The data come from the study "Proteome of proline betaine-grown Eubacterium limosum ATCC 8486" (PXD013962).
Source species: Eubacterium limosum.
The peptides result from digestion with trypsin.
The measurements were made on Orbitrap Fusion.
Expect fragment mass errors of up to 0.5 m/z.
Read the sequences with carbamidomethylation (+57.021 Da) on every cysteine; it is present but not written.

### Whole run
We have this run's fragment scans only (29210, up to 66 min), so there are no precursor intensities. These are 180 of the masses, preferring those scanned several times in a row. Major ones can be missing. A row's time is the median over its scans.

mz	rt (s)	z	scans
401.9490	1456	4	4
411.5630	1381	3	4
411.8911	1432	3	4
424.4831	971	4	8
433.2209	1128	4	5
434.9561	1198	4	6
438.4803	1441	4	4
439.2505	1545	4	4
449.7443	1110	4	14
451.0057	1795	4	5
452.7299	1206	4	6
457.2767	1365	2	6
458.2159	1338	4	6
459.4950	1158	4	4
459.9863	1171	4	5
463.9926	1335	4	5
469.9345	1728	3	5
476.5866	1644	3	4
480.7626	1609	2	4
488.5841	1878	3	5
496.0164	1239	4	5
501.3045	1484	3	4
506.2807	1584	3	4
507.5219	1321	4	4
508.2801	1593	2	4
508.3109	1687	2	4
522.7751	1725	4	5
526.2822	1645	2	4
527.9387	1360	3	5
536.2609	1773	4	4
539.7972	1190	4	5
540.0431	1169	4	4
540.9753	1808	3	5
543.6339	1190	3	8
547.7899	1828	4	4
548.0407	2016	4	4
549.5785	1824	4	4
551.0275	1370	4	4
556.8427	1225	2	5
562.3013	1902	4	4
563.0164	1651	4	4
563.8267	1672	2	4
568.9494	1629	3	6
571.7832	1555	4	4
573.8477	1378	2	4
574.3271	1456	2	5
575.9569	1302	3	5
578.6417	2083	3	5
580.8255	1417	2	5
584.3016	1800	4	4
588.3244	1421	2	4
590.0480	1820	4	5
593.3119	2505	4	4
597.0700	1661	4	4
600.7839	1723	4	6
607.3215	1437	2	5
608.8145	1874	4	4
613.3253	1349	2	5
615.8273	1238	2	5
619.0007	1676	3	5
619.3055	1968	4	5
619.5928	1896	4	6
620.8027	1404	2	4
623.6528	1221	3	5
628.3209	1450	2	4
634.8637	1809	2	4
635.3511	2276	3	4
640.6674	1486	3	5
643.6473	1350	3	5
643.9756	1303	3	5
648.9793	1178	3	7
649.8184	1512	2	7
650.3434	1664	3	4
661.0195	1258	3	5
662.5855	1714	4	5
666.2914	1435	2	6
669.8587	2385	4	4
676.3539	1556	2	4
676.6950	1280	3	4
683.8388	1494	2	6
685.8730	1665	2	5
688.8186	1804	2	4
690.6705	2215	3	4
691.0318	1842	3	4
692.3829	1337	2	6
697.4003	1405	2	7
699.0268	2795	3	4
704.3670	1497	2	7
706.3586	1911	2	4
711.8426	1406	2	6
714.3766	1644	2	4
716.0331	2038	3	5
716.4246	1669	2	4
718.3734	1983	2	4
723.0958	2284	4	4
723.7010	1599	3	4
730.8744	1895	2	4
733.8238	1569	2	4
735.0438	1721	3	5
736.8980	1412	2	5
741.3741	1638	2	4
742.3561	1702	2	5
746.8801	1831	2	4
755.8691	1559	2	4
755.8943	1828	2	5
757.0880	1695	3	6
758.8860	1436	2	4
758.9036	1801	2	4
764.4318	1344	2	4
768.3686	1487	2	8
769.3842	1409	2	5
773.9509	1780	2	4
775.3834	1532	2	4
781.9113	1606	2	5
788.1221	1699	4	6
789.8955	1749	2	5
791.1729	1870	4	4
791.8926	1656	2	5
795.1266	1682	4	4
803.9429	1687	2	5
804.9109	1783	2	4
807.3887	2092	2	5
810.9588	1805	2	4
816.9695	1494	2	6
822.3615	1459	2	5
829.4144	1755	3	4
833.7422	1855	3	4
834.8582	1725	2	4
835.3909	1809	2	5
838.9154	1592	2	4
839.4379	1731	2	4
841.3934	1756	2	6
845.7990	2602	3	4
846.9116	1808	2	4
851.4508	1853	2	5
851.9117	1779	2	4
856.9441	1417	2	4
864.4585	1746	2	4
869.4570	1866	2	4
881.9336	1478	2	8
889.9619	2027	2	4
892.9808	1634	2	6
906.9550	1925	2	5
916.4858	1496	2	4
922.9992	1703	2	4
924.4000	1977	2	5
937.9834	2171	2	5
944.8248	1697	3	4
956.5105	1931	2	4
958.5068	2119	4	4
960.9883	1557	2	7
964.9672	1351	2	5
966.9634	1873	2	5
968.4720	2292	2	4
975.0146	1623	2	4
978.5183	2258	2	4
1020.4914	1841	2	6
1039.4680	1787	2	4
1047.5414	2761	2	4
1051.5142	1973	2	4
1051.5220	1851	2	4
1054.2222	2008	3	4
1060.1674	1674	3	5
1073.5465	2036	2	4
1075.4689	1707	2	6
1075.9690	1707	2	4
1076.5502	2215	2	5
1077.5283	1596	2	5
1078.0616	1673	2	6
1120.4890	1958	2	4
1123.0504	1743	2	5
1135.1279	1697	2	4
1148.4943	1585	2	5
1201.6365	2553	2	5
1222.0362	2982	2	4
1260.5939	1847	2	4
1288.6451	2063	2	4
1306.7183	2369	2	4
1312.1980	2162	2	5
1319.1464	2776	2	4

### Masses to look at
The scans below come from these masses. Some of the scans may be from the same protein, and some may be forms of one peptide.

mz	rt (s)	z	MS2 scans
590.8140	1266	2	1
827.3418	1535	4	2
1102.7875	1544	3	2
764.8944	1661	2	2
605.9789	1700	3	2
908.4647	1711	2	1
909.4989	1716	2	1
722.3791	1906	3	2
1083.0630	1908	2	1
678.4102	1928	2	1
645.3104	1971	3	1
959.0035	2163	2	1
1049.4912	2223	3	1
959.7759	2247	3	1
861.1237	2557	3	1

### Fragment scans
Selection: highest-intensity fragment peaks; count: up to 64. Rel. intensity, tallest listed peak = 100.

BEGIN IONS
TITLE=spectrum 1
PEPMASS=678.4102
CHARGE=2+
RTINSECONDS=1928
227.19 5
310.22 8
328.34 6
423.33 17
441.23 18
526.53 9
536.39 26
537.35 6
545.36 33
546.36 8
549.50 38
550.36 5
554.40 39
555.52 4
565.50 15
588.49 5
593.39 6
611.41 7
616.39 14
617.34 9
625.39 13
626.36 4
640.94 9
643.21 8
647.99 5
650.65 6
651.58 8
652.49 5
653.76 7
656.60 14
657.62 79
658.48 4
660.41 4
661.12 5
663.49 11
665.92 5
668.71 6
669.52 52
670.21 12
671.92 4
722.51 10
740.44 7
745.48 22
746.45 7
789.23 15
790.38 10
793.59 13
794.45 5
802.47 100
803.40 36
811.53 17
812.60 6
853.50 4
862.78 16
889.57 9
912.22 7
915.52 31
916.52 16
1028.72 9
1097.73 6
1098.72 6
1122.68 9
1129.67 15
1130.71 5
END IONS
Assigned peaks: 545.36 -> y5; 616.39 -> y6 +A; 745.48 -> y7 +E; 802.47 -> y8 +G; 915.52 -> y9 +L; 1028.72 -> y10 +I; 1129.67 -> y11 +T; 565.50 -> y11^2; 227.19 -> b2 +IL; 328.34 -> b3 +T; 441.23 -> b4 +I; 554.40 -> b5 +L; 611.41 -> b6 +G; 740.44 -> b7 +E; 811.53 -> b8 +A; 1122.68 -> b11 +PTL; 310.22 -> b3-H2O; 423.33 -> b4-H2O; 536.39 -> b5-H2O; 593.39 -> b6-H2O; 722.51 -> b7-H2O; 793.59 -> b8-H2O; 669.52 -> parent-H2O^2; 546.36 -> y5 13C; 555.52 -> b5 13C; 746.45 -> y7 13C; 794.45 -> b8-H2O 13C; 803.40 -> y8 13C; 812.60 -> b8 13C; 916.52 -> y9 13C; 1130.71 -> y11 13C
Peptide call: ILTILGEAPTLSK
Confidence in the match: very strong, 99%

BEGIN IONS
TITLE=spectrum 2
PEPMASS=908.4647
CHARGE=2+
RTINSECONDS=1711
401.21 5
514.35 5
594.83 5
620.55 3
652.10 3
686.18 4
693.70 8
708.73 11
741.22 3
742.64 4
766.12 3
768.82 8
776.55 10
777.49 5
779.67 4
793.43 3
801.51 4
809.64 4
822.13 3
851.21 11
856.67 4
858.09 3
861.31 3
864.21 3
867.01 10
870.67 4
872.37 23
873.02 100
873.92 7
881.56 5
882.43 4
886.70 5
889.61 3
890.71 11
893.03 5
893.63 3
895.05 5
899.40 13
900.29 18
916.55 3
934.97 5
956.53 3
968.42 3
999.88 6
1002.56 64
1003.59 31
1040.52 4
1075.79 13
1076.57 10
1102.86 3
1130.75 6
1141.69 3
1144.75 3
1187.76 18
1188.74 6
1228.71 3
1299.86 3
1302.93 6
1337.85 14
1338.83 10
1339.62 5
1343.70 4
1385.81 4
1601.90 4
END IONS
Assigned peaks: 620.55 -> y5; 776.55 -> y7 +GV; 1002.56 -> y9 +PE; 1130.75 -> y10 +K; 1187.76 -> y11 +G; 652.10 -> y12^2 +D; 708.73 -> y13^2 +I; 766.12 -> y14^2 +D; 1601.90 -> y15 +A; 801.51 -> y15^2; 851.21 -> y16^2 +V; 401.21 -> b4; 514.35 -> b5 +I; 1040.52 -> b10; 893.63 -> b9-H2O; 899.40 -> parent-H2O^2; 777.49 -> y7 13C; 1003.59 -> y9 13C; 1188.74 -> y11 13C
Peptide call: DVADIDGKPEGVAFNIR
Confidence in the match: very strong, 99%

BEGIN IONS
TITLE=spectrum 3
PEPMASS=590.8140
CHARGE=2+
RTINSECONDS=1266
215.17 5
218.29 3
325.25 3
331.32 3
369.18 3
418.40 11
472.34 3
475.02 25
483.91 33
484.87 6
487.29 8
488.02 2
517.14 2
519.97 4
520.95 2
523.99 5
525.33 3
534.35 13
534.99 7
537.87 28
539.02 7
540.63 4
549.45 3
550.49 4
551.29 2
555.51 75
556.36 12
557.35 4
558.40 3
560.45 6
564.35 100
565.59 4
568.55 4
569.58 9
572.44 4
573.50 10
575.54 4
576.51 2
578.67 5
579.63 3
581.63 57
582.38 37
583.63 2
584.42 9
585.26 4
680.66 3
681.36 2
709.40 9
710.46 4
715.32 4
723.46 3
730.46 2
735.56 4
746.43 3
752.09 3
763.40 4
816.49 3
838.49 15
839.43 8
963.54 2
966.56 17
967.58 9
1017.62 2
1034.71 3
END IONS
Assigned peaks: 218.29 -> y2 +AK; 331.32 -> y3 +L; 418.40 -> y4 +S; 709.40 -> y6 +QY; 838.49 -> y7 +E; 966.56 -> y8 +Q; 483.91 -> y8^2; 534.35 -> y9^2 +T; 215.17 -> b2 +LT; 472.34 -> b4 +QE; 763.40 -> b6 +QY; 963.54 -> b8 +SL; 1034.71 -> b9 +A; 564.35 -> y5-NH3; 475.02 -> y8-H2O^2; 325.25 -> b3-H2O; 746.43 -> b6-NH3; 1017.62 -> b9-NH3; 581.63 -> parent-H2O^2; 710.46 -> y6 13C; 839.43 -> y7 13C; 967.58 -> y8 13C
Peptide call: LTQEQYSLAK
Confidence in the match: very strong, 99%

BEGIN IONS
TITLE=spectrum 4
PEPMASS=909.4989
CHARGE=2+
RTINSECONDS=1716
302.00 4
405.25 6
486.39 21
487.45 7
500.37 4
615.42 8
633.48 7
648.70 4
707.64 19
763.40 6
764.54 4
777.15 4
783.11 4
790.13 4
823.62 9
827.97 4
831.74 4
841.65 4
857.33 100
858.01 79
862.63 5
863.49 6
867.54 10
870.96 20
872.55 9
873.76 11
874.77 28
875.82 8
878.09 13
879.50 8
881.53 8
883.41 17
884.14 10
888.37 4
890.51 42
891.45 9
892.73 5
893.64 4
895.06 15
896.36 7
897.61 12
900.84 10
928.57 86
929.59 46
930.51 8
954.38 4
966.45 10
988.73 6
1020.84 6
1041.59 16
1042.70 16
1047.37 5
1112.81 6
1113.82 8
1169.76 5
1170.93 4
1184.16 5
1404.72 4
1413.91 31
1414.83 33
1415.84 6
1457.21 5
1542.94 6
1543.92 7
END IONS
Assigned peaks: 928.57 -> y9; 1041.59 -> y10 +L; 1112.81 -> y11 +A; 1169.76 -> y12 +G; 1413.91 -> y14 +PF; 707.64 -> y14^2; 1542.94 -> y15 +E; 405.25 -> b3 +FKE; 890.51 -> b8; 872.55 -> b8-H2O; 900.84 -> parent-H2O^2; 891.45 -> b8 13C; 929.59 -> y9 13C; 1170.93 -> y12 13C; 1414.83 -> y14 13C; 1543.92 -> y15 13C
Peptide call: FKEPFGALPAGSQVTIR
Confidence in the match: strong, 90%

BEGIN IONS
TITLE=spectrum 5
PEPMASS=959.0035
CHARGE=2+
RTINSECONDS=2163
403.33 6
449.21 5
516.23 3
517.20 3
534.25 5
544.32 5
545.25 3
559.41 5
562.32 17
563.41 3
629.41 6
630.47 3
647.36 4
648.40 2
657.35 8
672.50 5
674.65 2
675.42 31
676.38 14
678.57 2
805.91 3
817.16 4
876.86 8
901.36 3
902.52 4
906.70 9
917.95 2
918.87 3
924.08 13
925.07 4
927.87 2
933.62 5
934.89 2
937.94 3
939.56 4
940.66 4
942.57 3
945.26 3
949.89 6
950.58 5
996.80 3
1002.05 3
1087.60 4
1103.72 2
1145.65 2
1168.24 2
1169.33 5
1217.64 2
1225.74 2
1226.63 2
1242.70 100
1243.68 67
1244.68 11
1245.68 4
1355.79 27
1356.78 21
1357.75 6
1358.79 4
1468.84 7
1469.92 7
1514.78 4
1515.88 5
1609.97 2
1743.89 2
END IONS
Assigned peaks: none made
Peptide call: unidentified

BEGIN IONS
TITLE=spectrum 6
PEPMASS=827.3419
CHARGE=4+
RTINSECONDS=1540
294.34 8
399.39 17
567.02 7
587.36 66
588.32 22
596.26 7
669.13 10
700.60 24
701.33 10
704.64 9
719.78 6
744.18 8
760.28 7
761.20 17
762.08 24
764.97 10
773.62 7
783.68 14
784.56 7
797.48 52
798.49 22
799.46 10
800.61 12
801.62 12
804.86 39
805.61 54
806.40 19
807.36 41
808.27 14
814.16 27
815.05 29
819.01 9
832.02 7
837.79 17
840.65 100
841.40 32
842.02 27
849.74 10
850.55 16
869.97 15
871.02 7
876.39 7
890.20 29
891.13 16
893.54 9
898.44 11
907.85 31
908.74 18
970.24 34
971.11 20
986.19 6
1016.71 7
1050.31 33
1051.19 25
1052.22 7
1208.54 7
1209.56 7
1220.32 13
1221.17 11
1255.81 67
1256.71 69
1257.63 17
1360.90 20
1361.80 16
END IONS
Assigned peaks: 587.36 -> y5; 294.34 -> y5^2; 797.48 -> y7 +PI; 399.39 -> y7^2; 669.13 -> y12^2; 704.64 -> y13^2 +A; 804.86 -> y15^2 +SN; 840.65 -> y16^2 +A; 890.20 -> y17^2 +V; 970.24 -> y18^2 +C; 1050.31 -> y19^2 +C; 744.18 -> y20^3 +M; 876.39 -> b7; 1208.54 -> b10 +NSM; 764.97 -> b12^2 +CC; 849.74 -> b14^2 +VA; 893.54 -> b15^2 +S; 986.19 -> b17^2 +NA; 1220.32 -> b21^2; 1255.81 -> b22^2 +A; 869.97 -> b23^3 +P; 1360.90 -> b24^2 +I; 907.85 -> b24^3; 1256.71 -> y23-H2O^2; 700.60 -> y6 or y19^3; 588.32 -> y5 13C; 798.49 -> y7 13C
Peptide call: MEYSHEVNSMCCVASNANHGCAPIPEEGR
Confidence in the match: very strong, 99%

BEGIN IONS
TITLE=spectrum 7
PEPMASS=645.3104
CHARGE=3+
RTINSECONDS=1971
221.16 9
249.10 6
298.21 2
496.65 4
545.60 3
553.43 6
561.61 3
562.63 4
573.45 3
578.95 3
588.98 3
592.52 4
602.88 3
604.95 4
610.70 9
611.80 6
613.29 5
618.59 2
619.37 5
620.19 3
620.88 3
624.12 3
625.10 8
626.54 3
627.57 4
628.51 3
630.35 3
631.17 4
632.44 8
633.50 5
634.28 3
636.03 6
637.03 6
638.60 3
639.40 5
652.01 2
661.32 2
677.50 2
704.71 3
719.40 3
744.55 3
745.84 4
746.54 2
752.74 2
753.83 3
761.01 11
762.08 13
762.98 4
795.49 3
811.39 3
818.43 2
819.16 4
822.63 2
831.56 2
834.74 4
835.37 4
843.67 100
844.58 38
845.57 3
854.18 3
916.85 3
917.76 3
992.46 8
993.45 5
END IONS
Assigned peaks: 632.44 -> y6; 795.49 -> y7 +Y; 762.08 -> y13^2; 843.67 -> y14^2 +Y; 249.10 -> b2 +TF; 613.29 -> b5 +YNS; 992.46 -> b8 +IEH; 221.16 -> a2; 993.45 -> b8 13C
Peptide call: TFYNSIEHFYAMVPSK
Confidence in the match: very strong, 99%

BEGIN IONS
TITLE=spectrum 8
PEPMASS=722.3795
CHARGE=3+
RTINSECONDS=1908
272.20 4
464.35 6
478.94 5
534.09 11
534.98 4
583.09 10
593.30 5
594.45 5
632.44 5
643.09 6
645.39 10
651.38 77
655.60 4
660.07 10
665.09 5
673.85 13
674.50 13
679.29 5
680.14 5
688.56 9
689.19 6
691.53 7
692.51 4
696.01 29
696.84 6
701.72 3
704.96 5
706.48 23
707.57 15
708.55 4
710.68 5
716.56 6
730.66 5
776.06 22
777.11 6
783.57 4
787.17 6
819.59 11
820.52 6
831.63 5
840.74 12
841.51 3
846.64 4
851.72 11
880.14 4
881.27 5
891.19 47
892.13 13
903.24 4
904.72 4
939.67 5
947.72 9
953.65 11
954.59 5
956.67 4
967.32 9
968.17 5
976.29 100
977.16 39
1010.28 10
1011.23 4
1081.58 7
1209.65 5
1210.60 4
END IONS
Assigned peaks: 464.35 -> y4; 593.30 -> y5 +E; 706.48 -> y6 +I; 819.59 -> y7 +I; 956.67 -> y8 +H; 643.09 -> y11^2 +AEQ; 776.06 -> y13^2 +HE; 840.74 -> y14^2 +E; 891.19 -> y15^2 +T; 947.72 -> y16^2 +L; 976.29 -> y17^2 +G; 651.38 -> y17^3; 272.20 -> b3 +TLG; 1081.58 -> b10; 1209.65 -> b11 +Q; 730.66 -> b13^2 +HI; 787.17 -> b14^2 +I; 851.72 -> b15^2 +E; 880.14 -> b16^2 +G; 953.65 -> b17^2 +F; 1010.28 -> b18^2 +L; 534.09 -> y9-H2O^2; 967.32 -> y17-H2O^2; 645.39 -> y17-H2O^3 or y17-NH3^3; 673.85 -> b12^2 or b18^3; 820.52 -> y7 13C; 1210.60 -> b11 13C
Peptide call: TLGLTEHEAEQHIIEGFLK
Confidence in the match: very strong, 99%

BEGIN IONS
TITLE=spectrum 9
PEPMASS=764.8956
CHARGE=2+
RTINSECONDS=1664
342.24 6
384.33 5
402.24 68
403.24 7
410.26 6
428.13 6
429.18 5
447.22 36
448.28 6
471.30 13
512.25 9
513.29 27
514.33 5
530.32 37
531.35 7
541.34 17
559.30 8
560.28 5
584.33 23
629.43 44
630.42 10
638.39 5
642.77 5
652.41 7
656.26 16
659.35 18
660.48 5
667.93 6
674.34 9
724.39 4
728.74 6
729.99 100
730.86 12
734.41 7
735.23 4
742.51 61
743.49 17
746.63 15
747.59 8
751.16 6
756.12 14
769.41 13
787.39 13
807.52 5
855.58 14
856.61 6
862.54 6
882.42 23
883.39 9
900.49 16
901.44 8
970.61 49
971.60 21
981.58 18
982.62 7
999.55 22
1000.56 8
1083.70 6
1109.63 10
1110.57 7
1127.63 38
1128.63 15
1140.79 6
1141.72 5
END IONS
Assigned peaks: 402.24 -> y4; 530.32 -> y5 +Q; 629.43 -> y6 +V; 742.51 -> y7 +I; 855.58 -> y8 +I; 970.61 -> y9 +D; 1083.70 -> y10 +I; 1140.79 -> y11 +G; 559.30 -> b6; 674.34 -> b7 +D; 787.39 -> b8 +I; 900.49 -> b9 +I; 999.55 -> b10 +V; 1127.63 -> b11 +Q; 384.33 -> y4-H2O; 512.25 -> y5-H2O; 513.29 -> y5-NH3; 724.39 -> y7-H2O; 428.13 -> b5-H2O; 541.34 -> b6-H2O; 656.26 -> b7-H2O; 769.41 -> b8-H2O; 882.42 -> b9-H2O; 981.58 -> b10-H2O; 1109.63 -> b11-H2O; 756.12 -> parent-H2O^2; 403.24 -> y4 13C; 514.33 -> y5-NH3 13C; 630.42 -> y6 13C; 743.49 -> y7 13C; 856.61 -> y8 13C; 883.39 -> b9-H2O 13C; 901.44 -> b9 13C; 971.60 -> y9 13C; 982.62 -> b10-H2O 13C; 1000.56 -> b10 13C; 1128.63 -> b11 13C; 1141.72 -> y11 13C
Peptide call: EDGSGIDIIVQPGTK
Confidence in the match: very strong, 99%

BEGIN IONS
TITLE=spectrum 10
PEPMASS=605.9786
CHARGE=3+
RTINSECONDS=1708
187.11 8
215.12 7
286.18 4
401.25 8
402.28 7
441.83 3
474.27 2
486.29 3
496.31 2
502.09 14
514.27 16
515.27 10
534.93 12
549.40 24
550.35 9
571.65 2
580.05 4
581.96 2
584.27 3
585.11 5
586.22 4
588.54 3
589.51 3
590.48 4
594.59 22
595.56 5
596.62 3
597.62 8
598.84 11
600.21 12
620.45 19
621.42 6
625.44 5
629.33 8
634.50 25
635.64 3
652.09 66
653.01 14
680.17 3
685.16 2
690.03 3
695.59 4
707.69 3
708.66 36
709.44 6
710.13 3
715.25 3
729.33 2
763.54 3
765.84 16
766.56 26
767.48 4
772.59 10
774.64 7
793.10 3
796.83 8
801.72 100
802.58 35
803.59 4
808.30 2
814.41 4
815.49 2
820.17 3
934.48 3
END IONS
The same neutral mass as scan 2, in a different charge state and at about the same time. Shared peaks include that scan's b4, b5, y5, y12^2, y13^2, y14^2 and y15^2.
Assigned peaks: 549.40 -> y4; 620.45 -> y5 +A; 502.09 -> y9^2; 594.59 -> y11^2 +GK; 652.09 -> y12^2 +D; 708.66 -> y13^2 +I; 765.84 -> y14^2 +D; 801.72 -> y15^2 +A; 534.93 -> y15^3; 215.12 -> b2 +DV; 286.18 -> b3 +A; 401.25 -> b4 +D; 514.27 -> b5 +I; 629.33 -> b6 +D; 814.41 -> b8 +GK; 598.84 -> b12^2; 634.50 -> b13^2 +A; 496.31 -> b5-H2O; 600.21 -> parent-H2O^3; 550.35 -> y4 13C; 621.42 -> y5 13C; 815.49 -> b8 13C
Peptide call: DVADIDGKPEGVAFNIR
Confidence in the match: very strong, 99%

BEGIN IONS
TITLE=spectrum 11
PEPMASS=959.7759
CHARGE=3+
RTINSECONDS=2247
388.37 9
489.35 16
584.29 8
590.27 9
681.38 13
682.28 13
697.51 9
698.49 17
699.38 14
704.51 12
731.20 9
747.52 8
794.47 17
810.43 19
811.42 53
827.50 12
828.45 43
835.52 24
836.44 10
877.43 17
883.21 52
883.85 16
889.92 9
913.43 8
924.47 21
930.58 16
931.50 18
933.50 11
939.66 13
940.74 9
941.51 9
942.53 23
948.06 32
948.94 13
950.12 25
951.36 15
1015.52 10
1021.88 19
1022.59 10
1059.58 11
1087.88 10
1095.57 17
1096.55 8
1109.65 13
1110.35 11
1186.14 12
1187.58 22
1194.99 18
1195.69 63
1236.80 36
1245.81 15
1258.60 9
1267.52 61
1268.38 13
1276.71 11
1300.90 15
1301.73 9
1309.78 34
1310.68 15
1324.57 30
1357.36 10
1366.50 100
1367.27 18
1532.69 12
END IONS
Assigned peaks: 388.37 -> y3 +QIK; 489.35 -> y4 +T; 590.27 -> y5 +T; 704.51 -> y6 +N; 835.52 -> y7 +M; 1095.57 -> y9 +ME; 1258.60 -> y10 +Y; 731.20 -> y12^2 +DS; 930.58 -> b8; 1059.58 -> b9 +E; 1187.58 -> b10 +Q; 1532.69 -> b13 +ETD; 810.43 -> b14^2 +S; 1087.88 -> b18^2; 1194.99 -> b20^2 +NT; 1245.81 -> b21^2 +T; 1309.78 -> b22^2 +Q; 1366.50 -> b23^2 +I; 913.43 -> b8-NH3; 883.21 -> b15-H2O^2; 1186.14 -> b20-H2O^2; 1236.80 -> b21-H2O^2; 1357.36 -> b23-H2O^2; 1021.88 -> b17^2 or y17-H2O^2; 836.44 -> y7 13C; 1096.55 -> y9 13C
Peptide call: VINPETYIEQETDSYMEMNTTQIK
Confidence in the match: very strong, 99%

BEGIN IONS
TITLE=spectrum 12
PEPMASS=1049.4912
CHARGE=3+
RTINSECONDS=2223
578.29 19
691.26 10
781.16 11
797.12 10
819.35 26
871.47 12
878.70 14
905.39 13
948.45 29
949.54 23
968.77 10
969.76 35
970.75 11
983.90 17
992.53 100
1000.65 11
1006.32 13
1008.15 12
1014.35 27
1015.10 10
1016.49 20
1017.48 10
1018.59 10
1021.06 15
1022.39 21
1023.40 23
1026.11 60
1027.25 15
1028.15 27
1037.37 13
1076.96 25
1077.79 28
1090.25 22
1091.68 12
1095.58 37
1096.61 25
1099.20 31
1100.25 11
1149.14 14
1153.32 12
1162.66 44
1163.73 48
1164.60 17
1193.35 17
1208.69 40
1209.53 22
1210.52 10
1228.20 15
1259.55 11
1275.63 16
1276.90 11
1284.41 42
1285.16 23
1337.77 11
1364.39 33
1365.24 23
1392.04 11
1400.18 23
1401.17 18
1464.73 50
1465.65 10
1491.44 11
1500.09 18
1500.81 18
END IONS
Assigned peaks: 578.29 -> y5; 691.26 -> y6 +L; 819.35 -> y7 +Q; 948.45 -> y8 +E; 1095.58 -> y9 +F; 1208.69 -> y10 +L; 1337.77 -> y11 +E; 992.53 -> y17^2; 1028.15 -> y18^2 +A; 1153.32 -> y20^2 +HI; 1091.68 -> b9; 1162.66 -> b10 +A; 1259.55 -> b11 +P; 969.76 -> b17^2; 1026.11 -> b18^2 +L; 1228.20 -> b21^2 +FEQ; 1284.41 -> b22^2 +L; 1364.39 -> b23^2 +C; 1400.18 -> b24^2 +A; 1464.73 -> b25^2 +E; 1500.09 -> b26^2 +A; 797.12 -> b14^2 or y14-H2O^2; 1096.61 -> y9 13C; 1209.53 -> y10 13C
Peptide call: YDTANYLHIAPEFGN(+0.98)TELFEQLCAEAK with an M+1 precursor
Confidence in the match: strong, 90%

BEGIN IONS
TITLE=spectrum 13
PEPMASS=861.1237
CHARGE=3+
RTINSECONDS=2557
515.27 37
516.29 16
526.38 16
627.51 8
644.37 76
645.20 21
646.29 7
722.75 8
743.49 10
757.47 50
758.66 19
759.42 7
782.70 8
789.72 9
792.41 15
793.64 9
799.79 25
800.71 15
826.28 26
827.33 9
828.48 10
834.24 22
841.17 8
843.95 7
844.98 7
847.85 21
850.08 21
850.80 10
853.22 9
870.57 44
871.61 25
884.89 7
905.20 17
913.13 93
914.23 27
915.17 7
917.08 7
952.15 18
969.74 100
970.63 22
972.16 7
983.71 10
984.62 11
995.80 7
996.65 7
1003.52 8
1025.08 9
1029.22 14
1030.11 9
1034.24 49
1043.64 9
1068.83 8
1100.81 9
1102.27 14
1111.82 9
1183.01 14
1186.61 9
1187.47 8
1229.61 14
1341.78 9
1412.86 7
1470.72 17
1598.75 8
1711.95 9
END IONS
Assigned peaks: 515.27 -> y5; 644.37 -> y6 +E; 757.47 -> y7 +L; 870.57 -> y8 +I; 983.71 -> y9 +I; 1111.82 -> y10 +Q; 526.38 -> b5; 627.51 -> b6 +T; 984.62 -> b9 +NNE; 1341.78 -> b12 +EDL; 1470.72 -> b13 +E; 1598.75 -> b14 +Q; 1711.95 -> b15 +I; 913.13 -> b16^2 +I; 969.74 -> b17^2 +L; 1034.24 -> b18^2 +E; 1183.01 -> b21^2 +PLS; 1025.08 -> b18-H2O^2; 799.79 -> y14^2 or b14^2; 516.29 -> y5 13C; 645.20 -> y6 13C; 758.66 -> y7 13C; 871.61 -> y8 13C
Peptide call: GLELLTNNEEDLEQIILEPLSAK
Confidence in the match: strong, 90%

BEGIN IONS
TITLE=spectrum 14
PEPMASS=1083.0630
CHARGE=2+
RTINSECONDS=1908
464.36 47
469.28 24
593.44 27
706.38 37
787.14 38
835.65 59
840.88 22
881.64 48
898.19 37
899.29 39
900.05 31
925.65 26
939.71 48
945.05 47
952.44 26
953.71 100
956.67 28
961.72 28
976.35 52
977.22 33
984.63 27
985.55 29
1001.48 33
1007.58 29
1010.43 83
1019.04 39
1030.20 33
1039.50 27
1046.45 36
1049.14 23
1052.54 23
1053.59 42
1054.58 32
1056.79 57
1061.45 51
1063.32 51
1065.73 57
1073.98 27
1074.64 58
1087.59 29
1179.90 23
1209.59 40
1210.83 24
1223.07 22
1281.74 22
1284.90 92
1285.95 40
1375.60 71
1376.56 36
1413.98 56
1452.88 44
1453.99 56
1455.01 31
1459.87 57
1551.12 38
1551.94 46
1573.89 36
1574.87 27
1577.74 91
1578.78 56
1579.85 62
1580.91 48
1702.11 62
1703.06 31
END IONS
The same neutral mass as scan 8, in a different charge state and at about the same time. Shared peaks include that scan's y4, y5, y8, y14^2 and y17^2.
Assigned peaks: 464.36 -> y4; 593.44 -> y5 +E; 956.67 -> y8 +HII; 1284.90 -> y11 +AEQ; 1413.98 -> y12 +E; 1551.12 -> y13 +H; 840.88 -> y14^2 +E; 976.35 -> y17^2 +GLT; 881.64 -> b8; 1459.87 -> b13; 1702.11 -> b15 +IE; 1285.95 -> y11 13C; 1703.06 -> b15 13C
Peptide call: TLGLTEHEAEQHIIEGFLK
Confidence in the match: very strong, 99%

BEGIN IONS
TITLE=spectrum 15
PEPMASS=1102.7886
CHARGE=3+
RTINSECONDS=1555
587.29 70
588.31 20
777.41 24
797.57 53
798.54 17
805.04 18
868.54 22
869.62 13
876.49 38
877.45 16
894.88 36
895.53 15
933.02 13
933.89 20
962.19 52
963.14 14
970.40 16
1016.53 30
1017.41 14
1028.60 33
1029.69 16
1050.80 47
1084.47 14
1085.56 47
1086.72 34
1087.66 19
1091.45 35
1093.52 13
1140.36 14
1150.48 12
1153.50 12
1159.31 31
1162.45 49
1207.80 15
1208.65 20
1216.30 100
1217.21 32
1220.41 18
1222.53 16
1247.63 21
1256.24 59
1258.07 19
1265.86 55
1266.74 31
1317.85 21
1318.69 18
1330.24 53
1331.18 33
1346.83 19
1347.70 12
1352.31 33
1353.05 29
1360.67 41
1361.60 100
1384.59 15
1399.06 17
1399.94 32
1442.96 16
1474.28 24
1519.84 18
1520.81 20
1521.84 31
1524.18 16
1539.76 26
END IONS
The same neutral mass as scan 6, at another charge and at about the same time. Shared peaks include scan 6's b7, b10, b21^2, b24^2, y5, y7, y15^2 and y18^2.
Assigned peaks: 587.29 -> y5; 797.57 -> y7 +PI; 868.54 -> y8 +A; 1028.60 -> y9 +C; 1085.56 -> y10 +G; 1222.53 -> y11 +H; 1521.84 -> y14 +NAN; 805.04 -> y15^2 +S; 970.40 -> y18^2 +CVA; 1159.31 -> y21^2 +SMC; 1216.30 -> y22^2 +N; 1265.86 -> y23^2 +V; 1330.24 -> y24^2 +E; 1399.06 -> y25^2 +H; 933.02 -> y25^3; 962.19 -> y26^3 +S; 1016.53 -> y27^3 +Y; 777.41 -> b6; 876.49 -> b7 +V; 1208.65 -> b10 +NSM; 1140.36 -> b20^2; 1220.41 -> b21^2 +C; 1360.67 -> b24^2 +API; 588.31 -> y5 13C; 798.54 -> y7 13C; 869.62 -> y8 13C; 877.45 -> b7 13C; 1029.69 -> y9 13C; 1086.72 -> y10 13C
Peptide call: MEYSHEVNSMCCVASNANHGCAPIPEEGR
Confidence in the match: very strong, 99%

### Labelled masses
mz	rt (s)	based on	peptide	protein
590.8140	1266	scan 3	LTQEQYSLAK	Alpha-glycosidase (A0AAC9QT59)
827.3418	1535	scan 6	MEYSHEVNSMCCVASNANHGCAPIPEEGR	NifU homolog involved in Fe-S cluster formation (A0AAC9W3I2)
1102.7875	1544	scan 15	MEYSHEVNSMCCVASNANHGCAPIPEEGR	NifU homolog involved in Fe-S cluster formation (A0AAC9W3I2)
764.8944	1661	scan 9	EDGSGIDIIVQPGTK	ABC transporter permease (A0AAC9QYI7)
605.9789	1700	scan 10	DVADIDGKPEGVAFNIR	ABC transporter permease (A0AAC9QYI7)
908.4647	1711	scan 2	DVADIDGKPEGVAFNIR	ABC transporter permease (A0AAC9QYI7)
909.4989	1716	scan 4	FKEPFGALPAGSQVTIR	Alpha-glycosidase (A0AAC9QT59)
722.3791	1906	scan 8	TLGLTEHEAEQHIIEGFLK	ABC transporter permease (A0AAC9QYI7)
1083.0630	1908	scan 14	TLGLTEHEAEQHIIEGFLK	ABC transporter permease (A0AAC9QYI7)
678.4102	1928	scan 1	ILTILGEAPTLSK	Alpha-glycosidase (A0AAC9QT59)
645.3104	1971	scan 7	TFYNSIEHFYAMVPSK	Alpha-glycosidase (A0AAC9QT59)
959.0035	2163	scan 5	unknown	-
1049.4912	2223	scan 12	YDTANYLHIAPEFGN(+0.98)TELFEQLCAEAK with an M+1 precursor	Alpha-glycosidase (A0AAC9QT59)
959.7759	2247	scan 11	VINPETYIEQETDSYMEMNTTQIK	ABC transporter permease (A0AAC9QYI7)
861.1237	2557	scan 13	GLELLTNNEEDLEQIILEPLSAK	Alpha-glycosidase (A0AAC9QT59)

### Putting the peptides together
- Scans 1, 3, 4, 7, 12 and 13: 6 peptides of Alpha-glycosidase (B2M23_07160, A0AAC9QT59). These scans cover residues 12-28, 41-56, 216-242, 449-461, 470-479 and 594-616 of its 645 residues.
- Scans 2, 8, 9, 10, 11 and 14: 4 peptides of ABC transporter permease (B2M23_00715, A0AAC9QYI7). These scans cover residues 11-27, 47-61, 141-164 and 288-306 of its 306 residues.